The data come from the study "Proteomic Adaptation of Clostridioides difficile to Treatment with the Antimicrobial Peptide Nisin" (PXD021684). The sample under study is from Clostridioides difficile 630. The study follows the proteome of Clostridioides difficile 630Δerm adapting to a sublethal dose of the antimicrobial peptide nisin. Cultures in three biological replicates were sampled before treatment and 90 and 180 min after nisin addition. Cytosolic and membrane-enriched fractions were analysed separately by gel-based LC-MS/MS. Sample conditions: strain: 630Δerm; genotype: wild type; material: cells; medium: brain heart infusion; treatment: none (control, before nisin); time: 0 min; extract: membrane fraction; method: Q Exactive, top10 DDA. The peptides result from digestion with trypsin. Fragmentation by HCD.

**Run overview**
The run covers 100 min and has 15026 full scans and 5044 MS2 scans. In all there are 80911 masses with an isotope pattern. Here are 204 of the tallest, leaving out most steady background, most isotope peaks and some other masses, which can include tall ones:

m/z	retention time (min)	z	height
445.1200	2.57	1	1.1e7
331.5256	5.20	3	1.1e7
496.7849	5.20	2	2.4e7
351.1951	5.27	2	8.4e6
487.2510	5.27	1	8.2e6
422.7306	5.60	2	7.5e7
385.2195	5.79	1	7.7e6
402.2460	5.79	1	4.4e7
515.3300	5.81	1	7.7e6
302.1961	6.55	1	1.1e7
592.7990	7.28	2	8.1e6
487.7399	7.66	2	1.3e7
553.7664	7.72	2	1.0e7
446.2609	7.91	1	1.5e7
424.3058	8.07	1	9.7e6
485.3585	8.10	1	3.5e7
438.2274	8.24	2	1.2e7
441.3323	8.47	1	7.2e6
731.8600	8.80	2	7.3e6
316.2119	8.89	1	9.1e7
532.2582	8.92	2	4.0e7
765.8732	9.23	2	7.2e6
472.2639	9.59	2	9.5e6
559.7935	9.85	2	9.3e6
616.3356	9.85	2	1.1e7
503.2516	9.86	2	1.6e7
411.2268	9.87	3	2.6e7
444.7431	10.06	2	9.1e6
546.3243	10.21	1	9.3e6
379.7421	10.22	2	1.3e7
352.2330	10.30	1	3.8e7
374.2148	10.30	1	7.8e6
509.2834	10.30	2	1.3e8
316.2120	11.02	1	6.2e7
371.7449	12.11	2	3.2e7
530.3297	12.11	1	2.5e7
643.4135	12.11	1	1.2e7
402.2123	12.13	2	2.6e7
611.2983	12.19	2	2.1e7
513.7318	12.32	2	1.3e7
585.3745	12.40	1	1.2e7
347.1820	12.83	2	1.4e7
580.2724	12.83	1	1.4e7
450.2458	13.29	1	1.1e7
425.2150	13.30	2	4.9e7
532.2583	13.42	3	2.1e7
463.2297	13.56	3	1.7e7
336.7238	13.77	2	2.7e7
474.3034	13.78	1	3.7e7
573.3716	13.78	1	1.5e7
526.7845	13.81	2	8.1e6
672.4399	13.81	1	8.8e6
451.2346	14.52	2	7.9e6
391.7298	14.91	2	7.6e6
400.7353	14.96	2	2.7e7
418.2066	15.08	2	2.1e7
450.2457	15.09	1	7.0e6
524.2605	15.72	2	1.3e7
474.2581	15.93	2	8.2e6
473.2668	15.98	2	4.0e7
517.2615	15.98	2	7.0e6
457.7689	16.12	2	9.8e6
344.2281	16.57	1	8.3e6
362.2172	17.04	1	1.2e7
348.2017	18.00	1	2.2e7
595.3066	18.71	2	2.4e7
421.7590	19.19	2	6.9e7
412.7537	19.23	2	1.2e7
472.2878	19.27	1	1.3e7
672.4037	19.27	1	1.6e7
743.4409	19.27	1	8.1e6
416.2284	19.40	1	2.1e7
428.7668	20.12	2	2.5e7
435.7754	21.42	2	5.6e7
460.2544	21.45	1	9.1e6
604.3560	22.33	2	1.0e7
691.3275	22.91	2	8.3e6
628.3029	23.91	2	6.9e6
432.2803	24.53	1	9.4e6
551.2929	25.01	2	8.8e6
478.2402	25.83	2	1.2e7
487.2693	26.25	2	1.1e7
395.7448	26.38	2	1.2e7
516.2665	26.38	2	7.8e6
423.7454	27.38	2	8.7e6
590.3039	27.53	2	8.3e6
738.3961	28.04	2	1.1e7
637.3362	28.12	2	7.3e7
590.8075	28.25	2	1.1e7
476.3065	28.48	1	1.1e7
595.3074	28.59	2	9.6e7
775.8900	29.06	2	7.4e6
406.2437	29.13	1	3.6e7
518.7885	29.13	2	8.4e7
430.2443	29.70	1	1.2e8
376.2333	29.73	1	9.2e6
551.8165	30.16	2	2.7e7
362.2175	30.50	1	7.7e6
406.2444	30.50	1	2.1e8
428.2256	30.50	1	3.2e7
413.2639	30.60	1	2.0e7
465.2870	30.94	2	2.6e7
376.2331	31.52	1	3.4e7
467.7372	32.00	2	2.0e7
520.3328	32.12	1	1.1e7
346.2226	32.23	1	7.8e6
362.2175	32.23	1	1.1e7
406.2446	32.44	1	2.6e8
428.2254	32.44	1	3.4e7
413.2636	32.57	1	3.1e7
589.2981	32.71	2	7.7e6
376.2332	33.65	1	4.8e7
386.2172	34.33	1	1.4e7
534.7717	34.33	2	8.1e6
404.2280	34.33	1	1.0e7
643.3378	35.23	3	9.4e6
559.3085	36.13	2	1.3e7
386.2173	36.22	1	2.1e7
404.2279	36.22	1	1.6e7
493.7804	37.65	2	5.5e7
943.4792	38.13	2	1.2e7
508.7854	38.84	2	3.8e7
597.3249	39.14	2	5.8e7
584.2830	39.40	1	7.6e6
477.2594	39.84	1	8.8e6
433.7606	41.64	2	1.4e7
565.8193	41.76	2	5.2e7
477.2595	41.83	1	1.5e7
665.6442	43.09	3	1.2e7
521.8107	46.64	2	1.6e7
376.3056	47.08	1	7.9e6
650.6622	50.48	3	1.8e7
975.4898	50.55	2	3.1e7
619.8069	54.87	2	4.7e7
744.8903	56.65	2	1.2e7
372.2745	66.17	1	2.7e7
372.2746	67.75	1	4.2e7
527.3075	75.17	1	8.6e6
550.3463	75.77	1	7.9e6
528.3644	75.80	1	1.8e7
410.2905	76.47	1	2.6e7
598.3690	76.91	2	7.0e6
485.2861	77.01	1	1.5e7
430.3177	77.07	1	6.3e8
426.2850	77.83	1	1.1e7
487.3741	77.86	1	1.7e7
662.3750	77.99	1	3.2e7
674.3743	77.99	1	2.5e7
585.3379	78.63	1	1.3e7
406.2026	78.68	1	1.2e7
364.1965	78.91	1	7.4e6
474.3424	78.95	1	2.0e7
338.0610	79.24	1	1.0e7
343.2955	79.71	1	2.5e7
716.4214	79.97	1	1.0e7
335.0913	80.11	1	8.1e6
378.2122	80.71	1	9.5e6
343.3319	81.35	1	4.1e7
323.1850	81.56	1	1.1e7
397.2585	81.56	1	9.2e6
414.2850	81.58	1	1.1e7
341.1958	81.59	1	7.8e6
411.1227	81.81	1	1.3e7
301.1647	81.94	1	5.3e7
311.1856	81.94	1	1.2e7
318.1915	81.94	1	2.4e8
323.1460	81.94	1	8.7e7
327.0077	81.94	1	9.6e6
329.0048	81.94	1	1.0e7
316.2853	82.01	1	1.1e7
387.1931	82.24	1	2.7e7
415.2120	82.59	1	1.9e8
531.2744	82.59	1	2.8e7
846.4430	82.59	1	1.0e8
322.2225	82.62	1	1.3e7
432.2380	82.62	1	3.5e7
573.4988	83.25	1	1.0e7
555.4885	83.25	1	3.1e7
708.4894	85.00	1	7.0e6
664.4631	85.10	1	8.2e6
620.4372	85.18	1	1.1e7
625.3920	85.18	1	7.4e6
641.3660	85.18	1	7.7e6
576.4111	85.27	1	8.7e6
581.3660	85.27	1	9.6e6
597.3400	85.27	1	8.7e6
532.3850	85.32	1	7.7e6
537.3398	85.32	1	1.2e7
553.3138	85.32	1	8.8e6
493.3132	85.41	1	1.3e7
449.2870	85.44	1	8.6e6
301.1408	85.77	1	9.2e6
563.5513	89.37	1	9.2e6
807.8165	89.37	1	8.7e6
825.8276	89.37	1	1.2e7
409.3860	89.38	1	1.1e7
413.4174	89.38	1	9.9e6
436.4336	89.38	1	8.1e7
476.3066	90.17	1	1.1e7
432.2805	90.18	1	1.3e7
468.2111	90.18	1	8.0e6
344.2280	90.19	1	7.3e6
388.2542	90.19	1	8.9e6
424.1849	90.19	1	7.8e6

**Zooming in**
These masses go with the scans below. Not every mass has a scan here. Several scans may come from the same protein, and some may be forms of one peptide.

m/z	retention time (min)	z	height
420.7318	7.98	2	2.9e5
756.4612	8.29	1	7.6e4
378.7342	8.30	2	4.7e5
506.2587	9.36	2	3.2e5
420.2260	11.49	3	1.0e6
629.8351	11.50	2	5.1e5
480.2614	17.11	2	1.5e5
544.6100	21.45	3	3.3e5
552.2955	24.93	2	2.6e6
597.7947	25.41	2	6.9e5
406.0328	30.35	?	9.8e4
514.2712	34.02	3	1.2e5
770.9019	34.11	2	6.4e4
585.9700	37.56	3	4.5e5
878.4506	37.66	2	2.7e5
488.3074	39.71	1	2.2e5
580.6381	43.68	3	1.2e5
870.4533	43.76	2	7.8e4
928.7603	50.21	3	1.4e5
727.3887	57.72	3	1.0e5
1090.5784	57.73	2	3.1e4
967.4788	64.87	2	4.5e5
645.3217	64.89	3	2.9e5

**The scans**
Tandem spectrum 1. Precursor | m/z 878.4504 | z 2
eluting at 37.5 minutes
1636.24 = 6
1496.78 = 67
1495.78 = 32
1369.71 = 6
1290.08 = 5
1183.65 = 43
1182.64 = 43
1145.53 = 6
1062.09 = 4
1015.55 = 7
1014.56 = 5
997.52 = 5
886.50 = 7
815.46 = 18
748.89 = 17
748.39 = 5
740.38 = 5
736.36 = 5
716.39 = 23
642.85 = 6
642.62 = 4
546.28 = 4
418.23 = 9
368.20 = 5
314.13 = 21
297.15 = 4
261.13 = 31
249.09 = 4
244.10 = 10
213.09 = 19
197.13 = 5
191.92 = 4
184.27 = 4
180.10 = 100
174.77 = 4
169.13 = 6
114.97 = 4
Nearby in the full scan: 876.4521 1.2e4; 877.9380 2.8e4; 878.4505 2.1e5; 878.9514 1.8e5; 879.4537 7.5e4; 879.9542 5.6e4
Peptide candidates:
#1 IM[Oxidation]PDTPAQAVGLQVGDK (99%)
Ion assignments:
- 197.13: b2-CH4SO
- 261.13: b2
- 297.15: internal PAQ
- 314.13: internal PDT
- 418.23: y4
- 546.28: y5
- 716.39: y7
- 748.39: y15++
- 815.46: y8
- 886.50: y9
- 997.52: y10-NH3
- 1014.56: y10
- 1182.64: y12
- 1183.65: y12 iso1
- 1495.78: y15

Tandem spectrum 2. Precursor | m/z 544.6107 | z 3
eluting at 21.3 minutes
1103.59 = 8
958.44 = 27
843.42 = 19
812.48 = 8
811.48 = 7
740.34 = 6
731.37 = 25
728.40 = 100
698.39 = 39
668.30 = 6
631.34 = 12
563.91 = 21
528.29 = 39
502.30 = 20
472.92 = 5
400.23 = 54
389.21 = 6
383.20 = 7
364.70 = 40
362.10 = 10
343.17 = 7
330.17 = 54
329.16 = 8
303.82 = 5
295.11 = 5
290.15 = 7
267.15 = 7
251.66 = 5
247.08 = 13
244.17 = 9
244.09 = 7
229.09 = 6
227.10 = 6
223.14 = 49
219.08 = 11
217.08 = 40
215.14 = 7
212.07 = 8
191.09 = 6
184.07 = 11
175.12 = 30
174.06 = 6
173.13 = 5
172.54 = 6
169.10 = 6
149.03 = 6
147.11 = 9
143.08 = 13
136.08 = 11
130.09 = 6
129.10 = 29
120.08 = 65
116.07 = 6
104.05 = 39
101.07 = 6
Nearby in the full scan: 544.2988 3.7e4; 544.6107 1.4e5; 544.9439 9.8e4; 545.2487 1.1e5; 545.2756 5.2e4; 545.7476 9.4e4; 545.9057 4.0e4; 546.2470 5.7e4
Peptide candidates:
#1 NNN[Deamidated]GKYEIGIQPQR (85%)
#2 another sequence or form (15%)
Ion assignments:
- 101.07: immonium Q
- 136.08: immonium Y
- 175.12: y1
- 212.07: b2-NH3
- 229.09: b2
- 383.20: y3-NH3
- 400.23: y3
- 528.29: y4
- 698.39: y6
- 811.48: y7
- 1103.59: y9

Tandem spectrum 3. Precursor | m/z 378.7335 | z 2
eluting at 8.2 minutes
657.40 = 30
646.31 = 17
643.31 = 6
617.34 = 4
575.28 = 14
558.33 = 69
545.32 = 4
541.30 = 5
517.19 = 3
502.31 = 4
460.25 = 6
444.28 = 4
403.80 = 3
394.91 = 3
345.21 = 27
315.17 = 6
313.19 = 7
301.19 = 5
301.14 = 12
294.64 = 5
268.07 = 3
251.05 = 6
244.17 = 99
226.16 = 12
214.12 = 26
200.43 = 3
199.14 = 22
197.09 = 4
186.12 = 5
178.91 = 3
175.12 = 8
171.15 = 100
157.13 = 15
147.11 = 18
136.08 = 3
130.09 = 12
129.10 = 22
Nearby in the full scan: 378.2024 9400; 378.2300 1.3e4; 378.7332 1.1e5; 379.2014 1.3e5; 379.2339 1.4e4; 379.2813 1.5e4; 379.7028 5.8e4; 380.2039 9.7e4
Peptide candidates:
#1 VVNVTPK (99%)
Ion assignments:
- 129.10: y1-H2O
- 130.09: y1-NH3
- 147.11: y1
- 171.15: a2
- 186.12: internal VN-CO
- 199.14: b2
- 214.12: internal VN
- 226.16: y2-H2O
- 244.17: y2
- 313.19: b3
- 315.17: internal NVT
- 345.21: y3
- 444.28: y4
- 541.30: y5-NH3
- 558.33: y5
- 657.40: y6

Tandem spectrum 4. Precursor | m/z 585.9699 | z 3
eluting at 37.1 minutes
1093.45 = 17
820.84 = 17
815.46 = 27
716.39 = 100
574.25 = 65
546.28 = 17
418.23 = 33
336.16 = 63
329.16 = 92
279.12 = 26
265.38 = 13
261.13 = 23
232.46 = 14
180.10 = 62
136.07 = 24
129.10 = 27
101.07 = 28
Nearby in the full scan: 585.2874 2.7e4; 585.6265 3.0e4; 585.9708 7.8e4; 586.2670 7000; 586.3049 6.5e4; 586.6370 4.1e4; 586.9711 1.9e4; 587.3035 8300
Same neutral mass as scan 1, at another charge and at about the same time. The peaks in common include that scan's b2, y4, y7 and y8.
Peptide candidates:
#1 IM[Oxidation]PDTPAQAVGLQVGDK (90%)
Ion assignments:
- 101.07: immonium Q
- 129.10: y1-H2O
- 261.13: b2
- 418.23: y4
- 574.25: b5
- 716.39: y7
- 815.46: y8

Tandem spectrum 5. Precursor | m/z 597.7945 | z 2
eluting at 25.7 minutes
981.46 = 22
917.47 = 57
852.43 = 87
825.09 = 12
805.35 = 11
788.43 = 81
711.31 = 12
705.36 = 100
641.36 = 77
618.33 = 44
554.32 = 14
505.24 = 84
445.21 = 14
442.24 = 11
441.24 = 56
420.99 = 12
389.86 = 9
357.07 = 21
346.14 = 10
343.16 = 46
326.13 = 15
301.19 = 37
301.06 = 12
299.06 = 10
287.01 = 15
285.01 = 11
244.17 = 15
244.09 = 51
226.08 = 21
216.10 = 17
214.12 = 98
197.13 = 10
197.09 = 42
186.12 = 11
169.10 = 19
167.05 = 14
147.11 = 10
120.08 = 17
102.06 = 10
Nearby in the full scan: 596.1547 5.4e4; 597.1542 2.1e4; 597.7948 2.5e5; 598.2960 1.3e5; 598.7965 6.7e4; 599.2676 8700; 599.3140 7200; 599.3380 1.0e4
Peptide candidates:
#1 VNEFSIGM[Oxidation]GPK (99%)
Ion assignments:
- 102.06: immonium E
- 120.08: immonium F
- 147.11: y1
- 186.12: a2
- 197.09: b2-NH3
- 214.12: b2
- 216.10: internal NE-CO
- 226.08: internal NE-H2O
- 244.09: internal NE
- 244.17: y2
- 301.19: y3
- 326.13: b3-NH3
- 343.16: b3
- 441.24: y5-CH4SO
- 505.24: y5
- 618.33: y6
- 641.36: y7-CH4SO
- 705.36: y7
- 788.43: y8-CH4SO
- 852.43: y8
- 917.47: y9-CH4SO
- 981.46: y9

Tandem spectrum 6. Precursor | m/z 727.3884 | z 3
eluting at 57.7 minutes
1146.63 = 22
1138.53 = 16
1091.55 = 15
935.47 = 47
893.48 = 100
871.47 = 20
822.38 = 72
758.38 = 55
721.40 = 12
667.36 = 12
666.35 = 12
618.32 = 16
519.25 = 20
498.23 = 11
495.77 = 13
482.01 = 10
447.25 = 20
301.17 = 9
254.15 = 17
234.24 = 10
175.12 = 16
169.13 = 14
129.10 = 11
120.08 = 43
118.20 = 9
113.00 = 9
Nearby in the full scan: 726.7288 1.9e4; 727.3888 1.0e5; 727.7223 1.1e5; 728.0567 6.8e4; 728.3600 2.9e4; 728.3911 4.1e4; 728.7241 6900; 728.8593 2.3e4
Peptide candidates:
#1 VPGGIGNAVAGPVGVIGM[Oxidation]VSDAAR (90%)
Ion assignments:
- 169.13: a2
- 175.12: y1
- 254.15: b3
- 519.25: y5
- 618.32: y6
- 666.35: b8
- 758.38: y8-CH4SO
- 822.38: y8
- 871.47: y9-CH4SO
- 893.48: b11
- 935.47: y9
- 1091.55: y11
- 1146.63: b14

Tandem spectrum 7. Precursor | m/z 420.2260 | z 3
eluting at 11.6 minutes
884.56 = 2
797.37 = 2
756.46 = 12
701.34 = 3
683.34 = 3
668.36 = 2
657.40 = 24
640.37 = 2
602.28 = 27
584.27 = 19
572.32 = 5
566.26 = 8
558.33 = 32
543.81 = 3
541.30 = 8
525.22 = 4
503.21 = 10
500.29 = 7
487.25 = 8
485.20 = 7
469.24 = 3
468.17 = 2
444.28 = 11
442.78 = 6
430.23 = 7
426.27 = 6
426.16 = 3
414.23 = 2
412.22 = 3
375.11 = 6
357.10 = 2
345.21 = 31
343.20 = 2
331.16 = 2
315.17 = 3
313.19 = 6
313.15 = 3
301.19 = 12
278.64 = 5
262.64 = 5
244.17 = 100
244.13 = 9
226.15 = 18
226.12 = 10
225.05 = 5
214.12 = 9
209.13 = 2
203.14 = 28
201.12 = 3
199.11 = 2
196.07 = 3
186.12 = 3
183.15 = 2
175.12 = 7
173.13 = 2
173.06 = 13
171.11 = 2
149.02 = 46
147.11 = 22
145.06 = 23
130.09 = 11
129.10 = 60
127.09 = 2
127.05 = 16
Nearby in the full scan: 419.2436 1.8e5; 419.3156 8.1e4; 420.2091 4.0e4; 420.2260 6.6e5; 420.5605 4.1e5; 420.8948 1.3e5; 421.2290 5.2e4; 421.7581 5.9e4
Relative to scan 3, the neutral mass is about 502.20 Da heavier. Shared peaks include scan 3's y1, y2, y3, y4, y5 and y6.
Peptide candidates:
#1 DGSDKVVNVTPK (99%)
Ion assignments:
- 129.10: y1-H2O
- 130.09: y1-NH3
- 145.06: a2
- 147.11: y1
- 171.11: internal TP-CO
- 173.06: b2
- 173.13: internal VT-CO
- 186.12: internal VN-CO
- 199.11: internal TP
- 201.12: internal VT
- 214.12: internal VN
- 226.15: y2-H2O
- 244.13: internal DK
- 244.17: y2
- 313.15: internal SDK-H2O
- 313.19: internal VVN
- 315.17: internal NVT
- 331.16: internal SDK
- 343.20: internal DKV
- 345.21: y3
- 357.10: b4-H2O
- 375.11: b4
- 412.22: internal NVTP
- 414.23: internal VNVT
- 426.27: y4-H2O
- 430.23: internal SDKV
- 442.78: y8++
- 444.28: y4
- 485.20: b5-H2O
- 500.29: y9++
- 503.21: b5
- 541.30: y5-NH3
- 543.81: y10++
- 558.33: y5
- 572.32: y11++
- 584.27: b6-H2O
- 602.28: b6
- 640.37: y6-NH3
- 657.40: y6
- 683.34: b7-H2O
- 756.46: y7
- 797.37: b8-H2O
- 884.56: y8

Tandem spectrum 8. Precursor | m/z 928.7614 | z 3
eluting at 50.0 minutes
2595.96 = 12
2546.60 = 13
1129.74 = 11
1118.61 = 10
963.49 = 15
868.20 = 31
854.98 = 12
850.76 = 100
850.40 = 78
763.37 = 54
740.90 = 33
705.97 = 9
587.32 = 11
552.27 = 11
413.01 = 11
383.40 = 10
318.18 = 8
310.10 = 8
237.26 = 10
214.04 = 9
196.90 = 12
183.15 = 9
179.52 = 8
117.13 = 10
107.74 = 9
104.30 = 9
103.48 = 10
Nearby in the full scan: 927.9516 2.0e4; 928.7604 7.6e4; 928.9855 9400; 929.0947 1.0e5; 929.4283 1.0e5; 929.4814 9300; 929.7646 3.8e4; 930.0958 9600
Peptide candidates:
#1 ALPIGGYVSM[Oxidation]EGEDEEQISPNSFGNK (60%)
#2 another sequence or form (40%)
Ion assignments:
- 318.18: y3
- 587.32: internal PIGGYV
- 763.37: y7
- 850.40: y8
- 963.49: y9

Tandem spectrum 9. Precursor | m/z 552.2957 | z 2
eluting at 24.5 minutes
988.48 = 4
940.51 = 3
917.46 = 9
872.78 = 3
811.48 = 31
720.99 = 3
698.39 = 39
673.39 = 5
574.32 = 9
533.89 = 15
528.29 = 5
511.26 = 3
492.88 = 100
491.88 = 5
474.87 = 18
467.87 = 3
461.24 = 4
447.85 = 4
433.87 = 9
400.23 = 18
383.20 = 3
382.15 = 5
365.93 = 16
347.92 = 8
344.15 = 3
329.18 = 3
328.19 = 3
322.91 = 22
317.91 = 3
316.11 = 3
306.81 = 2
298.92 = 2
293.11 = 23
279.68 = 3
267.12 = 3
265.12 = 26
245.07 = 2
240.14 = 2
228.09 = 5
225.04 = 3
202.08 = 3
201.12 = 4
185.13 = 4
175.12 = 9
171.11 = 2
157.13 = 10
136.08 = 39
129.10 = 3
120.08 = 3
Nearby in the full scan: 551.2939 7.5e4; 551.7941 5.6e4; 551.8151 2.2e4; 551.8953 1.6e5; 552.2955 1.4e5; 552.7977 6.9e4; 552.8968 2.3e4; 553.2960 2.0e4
Compared with scan 2, this peptide measures about 528.23 Da lighter. Shared peaks include that scan's y1, y3, y4, y6 and y7.
Peptide candidates:
#1 YEIGIQPQR (99%)
Ion assignments:
- 136.08: immonium Y
- 175.12: y1
- 265.12: a2
- 293.11: b2
- 383.20: y3-NH3
- 400.23: y3
- 511.26: y4-NH3
- 528.29: y4
- 698.39: y6
- 811.48: y7
- 940.51: y8

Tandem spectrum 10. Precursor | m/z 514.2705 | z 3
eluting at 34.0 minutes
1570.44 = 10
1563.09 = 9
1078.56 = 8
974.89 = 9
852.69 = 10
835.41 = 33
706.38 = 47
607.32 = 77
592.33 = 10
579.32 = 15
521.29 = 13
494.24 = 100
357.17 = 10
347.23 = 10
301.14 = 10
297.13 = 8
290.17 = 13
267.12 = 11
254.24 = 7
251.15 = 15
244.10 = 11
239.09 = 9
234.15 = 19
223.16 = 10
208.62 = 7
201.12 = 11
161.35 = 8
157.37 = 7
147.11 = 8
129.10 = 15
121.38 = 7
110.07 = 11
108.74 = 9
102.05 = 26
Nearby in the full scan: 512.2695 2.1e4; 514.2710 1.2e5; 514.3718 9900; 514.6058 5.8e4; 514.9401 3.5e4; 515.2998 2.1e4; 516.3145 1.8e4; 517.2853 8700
Peptide candidates:
#1 HIQDIVENASSISK (99%)
Ion assignments:
- 102.05: immonium E
- 110.07: immonium H
- 129.10: y1-H2O
- 147.11: y1
- 201.12: internal SI
- 223.16: a2
- 234.15: y2
- 251.15: b2
- 347.23: y3
- 494.24: b4
- 521.29: y5
- 579.32: a5
- 592.33: y6
- 607.32: b5

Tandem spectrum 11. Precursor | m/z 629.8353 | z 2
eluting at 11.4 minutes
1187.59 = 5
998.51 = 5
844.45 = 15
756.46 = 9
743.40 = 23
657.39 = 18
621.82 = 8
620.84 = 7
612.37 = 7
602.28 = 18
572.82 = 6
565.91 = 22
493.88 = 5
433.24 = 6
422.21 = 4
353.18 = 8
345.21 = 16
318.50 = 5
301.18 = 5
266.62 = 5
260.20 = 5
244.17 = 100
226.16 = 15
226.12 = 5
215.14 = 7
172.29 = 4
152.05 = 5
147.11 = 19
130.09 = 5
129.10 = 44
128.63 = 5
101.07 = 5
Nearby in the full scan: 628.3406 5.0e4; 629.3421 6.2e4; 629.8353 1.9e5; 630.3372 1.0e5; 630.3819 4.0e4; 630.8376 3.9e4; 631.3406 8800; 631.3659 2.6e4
Same neutral mass as scan 7, at another charge and at about the same time. Recurring here: scan 7's b6, y1, y2, y3, y6 and y7.
Peptide candidates:
#1 DGSDKVVNVTPK (90%)
Ion assignments:
- 129.10: y1-H2O
- 130.09: y1-NH3
- 147.11: y1
- 226.16: y2-H2O
- 244.17: y2
- 345.21: y3
- 602.28: b6
- 620.84: p-H2O++
- 657.39: y6
- 756.46: y7

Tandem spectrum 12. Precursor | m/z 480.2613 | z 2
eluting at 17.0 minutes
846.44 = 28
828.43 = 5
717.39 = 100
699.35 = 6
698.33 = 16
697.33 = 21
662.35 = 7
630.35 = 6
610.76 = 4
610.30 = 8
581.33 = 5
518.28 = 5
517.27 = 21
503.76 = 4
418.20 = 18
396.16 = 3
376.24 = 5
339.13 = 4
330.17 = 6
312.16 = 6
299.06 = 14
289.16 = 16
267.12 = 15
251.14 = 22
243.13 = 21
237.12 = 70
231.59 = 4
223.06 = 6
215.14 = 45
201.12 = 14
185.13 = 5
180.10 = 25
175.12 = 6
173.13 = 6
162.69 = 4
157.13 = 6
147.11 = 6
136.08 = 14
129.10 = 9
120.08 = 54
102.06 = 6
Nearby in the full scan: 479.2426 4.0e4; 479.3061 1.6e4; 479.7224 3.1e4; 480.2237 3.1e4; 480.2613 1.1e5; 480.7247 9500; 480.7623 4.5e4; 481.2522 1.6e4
Peptide candidates:
#1 LESLVENR (99%)
Ion assignments:
- 102.06: immonium E
- 173.13: internal SL-CO
- 175.12: y1
- 201.12: internal SL
- 215.14: a2
- 243.13: b2
- 289.16: y2
- 312.16: b3-H2O
- 330.17: b3
- 418.20: y3
- 517.27: y4
- 630.35: y5
- 717.39: y6
- 828.43: y7-H2O
- 846.44: y7

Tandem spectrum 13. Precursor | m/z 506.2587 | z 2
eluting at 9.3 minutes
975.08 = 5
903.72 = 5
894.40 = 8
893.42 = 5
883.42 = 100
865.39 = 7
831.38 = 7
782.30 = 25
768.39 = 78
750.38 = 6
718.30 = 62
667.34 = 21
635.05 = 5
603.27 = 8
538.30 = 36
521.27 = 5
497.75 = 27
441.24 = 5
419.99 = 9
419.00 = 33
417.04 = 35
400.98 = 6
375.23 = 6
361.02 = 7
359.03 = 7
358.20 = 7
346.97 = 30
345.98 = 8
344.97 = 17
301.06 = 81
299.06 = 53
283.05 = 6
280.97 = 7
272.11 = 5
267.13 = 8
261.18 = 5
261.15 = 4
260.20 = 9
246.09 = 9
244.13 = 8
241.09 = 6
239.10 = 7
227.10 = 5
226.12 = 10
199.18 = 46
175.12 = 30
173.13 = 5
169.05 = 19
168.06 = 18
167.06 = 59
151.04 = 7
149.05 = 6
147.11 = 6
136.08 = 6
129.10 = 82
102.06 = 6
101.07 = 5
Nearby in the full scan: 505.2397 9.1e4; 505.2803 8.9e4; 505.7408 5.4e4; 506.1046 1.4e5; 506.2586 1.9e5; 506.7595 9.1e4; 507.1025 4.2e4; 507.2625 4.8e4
Peptide candidates:
#1 KDTEYSIR (99%)
Ion assignments:
- 102.06: immonium E
- 136.08: immonium Y
- 175.12: y1
- 226.12: b2-H2O
- 227.10: b2-NH3
- 244.13: b2
- 358.20: y3-NH3
- 375.23: y3
- 497.75: p-NH3++
- 521.27: y4-NH3
- 538.30: y4
- 667.34: y5
- 750.38: y6-H2O
- 768.39: y6
- 883.42: y7

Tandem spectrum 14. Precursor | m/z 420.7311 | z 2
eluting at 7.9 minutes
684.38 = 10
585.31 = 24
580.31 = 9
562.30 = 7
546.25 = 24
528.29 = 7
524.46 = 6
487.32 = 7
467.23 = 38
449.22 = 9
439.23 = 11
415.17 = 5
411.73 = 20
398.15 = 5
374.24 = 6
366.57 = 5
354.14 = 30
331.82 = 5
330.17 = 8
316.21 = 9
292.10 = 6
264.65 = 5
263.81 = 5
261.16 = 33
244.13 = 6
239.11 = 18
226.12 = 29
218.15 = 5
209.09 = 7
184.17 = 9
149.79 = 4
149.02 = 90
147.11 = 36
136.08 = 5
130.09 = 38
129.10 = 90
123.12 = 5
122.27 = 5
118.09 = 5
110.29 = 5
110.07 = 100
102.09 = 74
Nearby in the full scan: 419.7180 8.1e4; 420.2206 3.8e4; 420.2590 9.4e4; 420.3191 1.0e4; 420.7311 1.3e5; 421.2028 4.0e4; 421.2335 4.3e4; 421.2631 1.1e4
Peptide candidates:
#1 HTDILNK (98%)
Ion assignments:
- 110.07: immonium H
- 129.10: y1-H2O
- 130.09: y1-NH3
- 147.11: y1
- 239.11: b2
- 244.13: y2-NH3
- 261.16: y2
- 330.17: internal TDI
- 354.14: b3
- 374.24: y3
- 411.73: p-H2O++
- 439.23: a4
- 449.22: b4-H2O
- 467.23: b4
- 487.32: y4
- 562.30: b5-H2O
- 580.31: b5

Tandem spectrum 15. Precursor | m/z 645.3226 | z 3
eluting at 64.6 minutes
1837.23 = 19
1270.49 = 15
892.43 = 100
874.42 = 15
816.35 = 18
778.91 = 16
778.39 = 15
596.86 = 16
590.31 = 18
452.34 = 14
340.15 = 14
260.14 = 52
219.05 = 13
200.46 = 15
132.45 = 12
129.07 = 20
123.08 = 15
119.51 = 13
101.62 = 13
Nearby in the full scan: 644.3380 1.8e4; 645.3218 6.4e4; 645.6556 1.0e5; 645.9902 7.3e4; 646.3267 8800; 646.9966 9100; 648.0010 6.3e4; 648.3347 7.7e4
Peptide candidates:
#1 TWDEVANIINTSSGGELK (60%)
#2 another sequence or form (40%)
Ion assignments:
- 260.14: a2
- 590.31: y6
- 778.39: y8
- 816.35: b7
- 874.42: y9-H2O
- 892.43: y9

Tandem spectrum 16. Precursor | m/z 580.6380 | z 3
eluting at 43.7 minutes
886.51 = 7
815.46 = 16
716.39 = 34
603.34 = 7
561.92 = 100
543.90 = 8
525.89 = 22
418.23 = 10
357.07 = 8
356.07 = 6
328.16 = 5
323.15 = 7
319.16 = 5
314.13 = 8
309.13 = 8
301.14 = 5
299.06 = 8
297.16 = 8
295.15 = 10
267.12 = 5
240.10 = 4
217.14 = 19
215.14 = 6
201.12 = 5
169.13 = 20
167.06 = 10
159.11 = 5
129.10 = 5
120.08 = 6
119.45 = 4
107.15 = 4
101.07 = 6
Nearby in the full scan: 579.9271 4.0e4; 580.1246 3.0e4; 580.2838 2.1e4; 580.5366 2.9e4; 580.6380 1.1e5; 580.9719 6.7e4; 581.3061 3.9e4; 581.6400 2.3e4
Compared with scan 1, the neutral mass is about 15.99 Da lighter. The peaks in common include scan 1's y4, y7 and y8.
Peptide candidates:
#1 IMPDTPAQAVGLQVGDK (90%)
Ion assignments:
- 101.07: immonium Q
- 129.10: y1-H2O
- 217.14: a2
- 297.16: internal PAQ
- 314.13: internal PDT
- 319.16: y3
- 418.23: y4
- 716.39: y7
- 815.46: y8

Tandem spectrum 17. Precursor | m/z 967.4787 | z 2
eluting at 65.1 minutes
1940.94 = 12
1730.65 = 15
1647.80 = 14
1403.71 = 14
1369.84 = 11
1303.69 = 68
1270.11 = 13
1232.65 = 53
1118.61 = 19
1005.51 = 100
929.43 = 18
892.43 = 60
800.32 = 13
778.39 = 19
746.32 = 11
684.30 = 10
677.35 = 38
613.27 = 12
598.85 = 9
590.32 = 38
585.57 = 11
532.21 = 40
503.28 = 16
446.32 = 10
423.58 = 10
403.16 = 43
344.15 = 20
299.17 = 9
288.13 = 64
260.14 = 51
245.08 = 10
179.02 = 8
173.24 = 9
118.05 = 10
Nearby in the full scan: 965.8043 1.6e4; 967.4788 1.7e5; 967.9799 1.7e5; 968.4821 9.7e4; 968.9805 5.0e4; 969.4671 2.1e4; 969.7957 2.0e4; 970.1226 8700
Peptide candidates:
#1 TWDEVANIINTSSGGELK (99%)
Ion assignments:
- 245.08: internal DE
- 260.14: a2
- 288.13: b2
- 299.17: internal ANI
- 344.15: internal DEV
- 403.16: b3
- 503.28: y5
- 532.21: b4
- 590.32: y6
- 613.27: b5-H2O
- 677.35: y7
- 684.30: b6-H2O
- 778.39: y8
- 892.43: y9
- 929.43: b8
- 1005.51: y10
- 1118.61: y11
- 1232.65: y12
- 1303.69: y13

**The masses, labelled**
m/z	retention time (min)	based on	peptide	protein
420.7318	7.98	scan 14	HTDILNK	Membrane protein (Q183P8)
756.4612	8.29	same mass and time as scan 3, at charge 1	VVNVTPK	Zinc metalloprotease (Q185R9)
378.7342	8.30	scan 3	VVNVTPK	Zinc metalloprotease (Q185R9)
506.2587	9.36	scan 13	KDTEYSIR	Zinc metalloprotease (Q185R9)
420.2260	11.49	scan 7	DGSDKVVNVTPK	Zinc metalloprotease (Q185R9)
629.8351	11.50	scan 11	DGSDKVVNVTPK	Zinc metalloprotease (Q185R9)
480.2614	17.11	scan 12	LESLVENR	Membrane protein (Q183P8)
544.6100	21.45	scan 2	NNN[Deamidated]GKYEIGIQPQR	Zinc metalloprotease (Q185R9)
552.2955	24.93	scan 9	YEIGIQPQR	Zinc metalloprotease (Q185R9)
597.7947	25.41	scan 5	VNEFSIGM[Oxidation]GPK	Zinc metalloprotease (Q185R9)
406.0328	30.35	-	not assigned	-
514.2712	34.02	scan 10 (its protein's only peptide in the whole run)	HIQDIVENASSISK	DUF948 domain-containing protein (Q18C95) (rests on one peptide)
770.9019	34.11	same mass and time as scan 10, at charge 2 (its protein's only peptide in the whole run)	HIQDIVENASSISK	DUF948 domain-containing protein (Q18C95) (rests on one peptide)
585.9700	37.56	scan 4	IM[Oxidation]PDTPAQAVGLQVGDK	Zinc metalloprotease (Q185R9)
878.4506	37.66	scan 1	IM[Oxidation]PDTPAQAVGLQVGDK	Zinc metalloprotease (Q185R9)
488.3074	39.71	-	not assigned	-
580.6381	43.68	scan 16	IMPDTPAQAVGLQVGDK	Zinc metalloprotease (Q185R9)
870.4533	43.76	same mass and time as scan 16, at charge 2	IMPDTPAQAVGLQVGDK	Zinc metalloprotease (Q185R9)
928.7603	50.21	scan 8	ALPIGGYVSM[Oxidation]EGEDEEQISPNSFGNK (uncertain)	Zinc metalloprotease (Q185R9), if the peptide is right
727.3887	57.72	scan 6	VPGGIGNAVAGPVGVIGM[Oxidation]VSDAAR	Zinc metalloprotease (Q185R9)
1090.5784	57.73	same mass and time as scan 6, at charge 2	VPGGIGNAVAGPVGVIGM[Oxidation]VSDAAR	Zinc metalloprotease (Q185R9)
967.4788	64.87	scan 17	TWDEVANIINTSSGGELK	Zinc metalloprotease (Q185R9)
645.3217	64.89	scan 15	TWDEVANIINTSSGGELK (uncertain)	Zinc metalloprotease (Q185R9), if the peptide is right

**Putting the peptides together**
- Scans 1, 2, 3, 4, 5, 6, 7, 9, 11, 13, 16 and 17: 9 peptides of Zinc metalloprotease (CD630_21290, Q185R9). These scans cover residues 32-42, 48-55, 122-138, 149-166, 172-197 and 231-254 of its 334 residues. Scans 8 and 15 may belong here too.
- Scans 12 and 14: 2 peptides of Membrane protein (CD630_28100, Q183P8). These scans cover residues 202-209 and 266-272 of its 284 residues.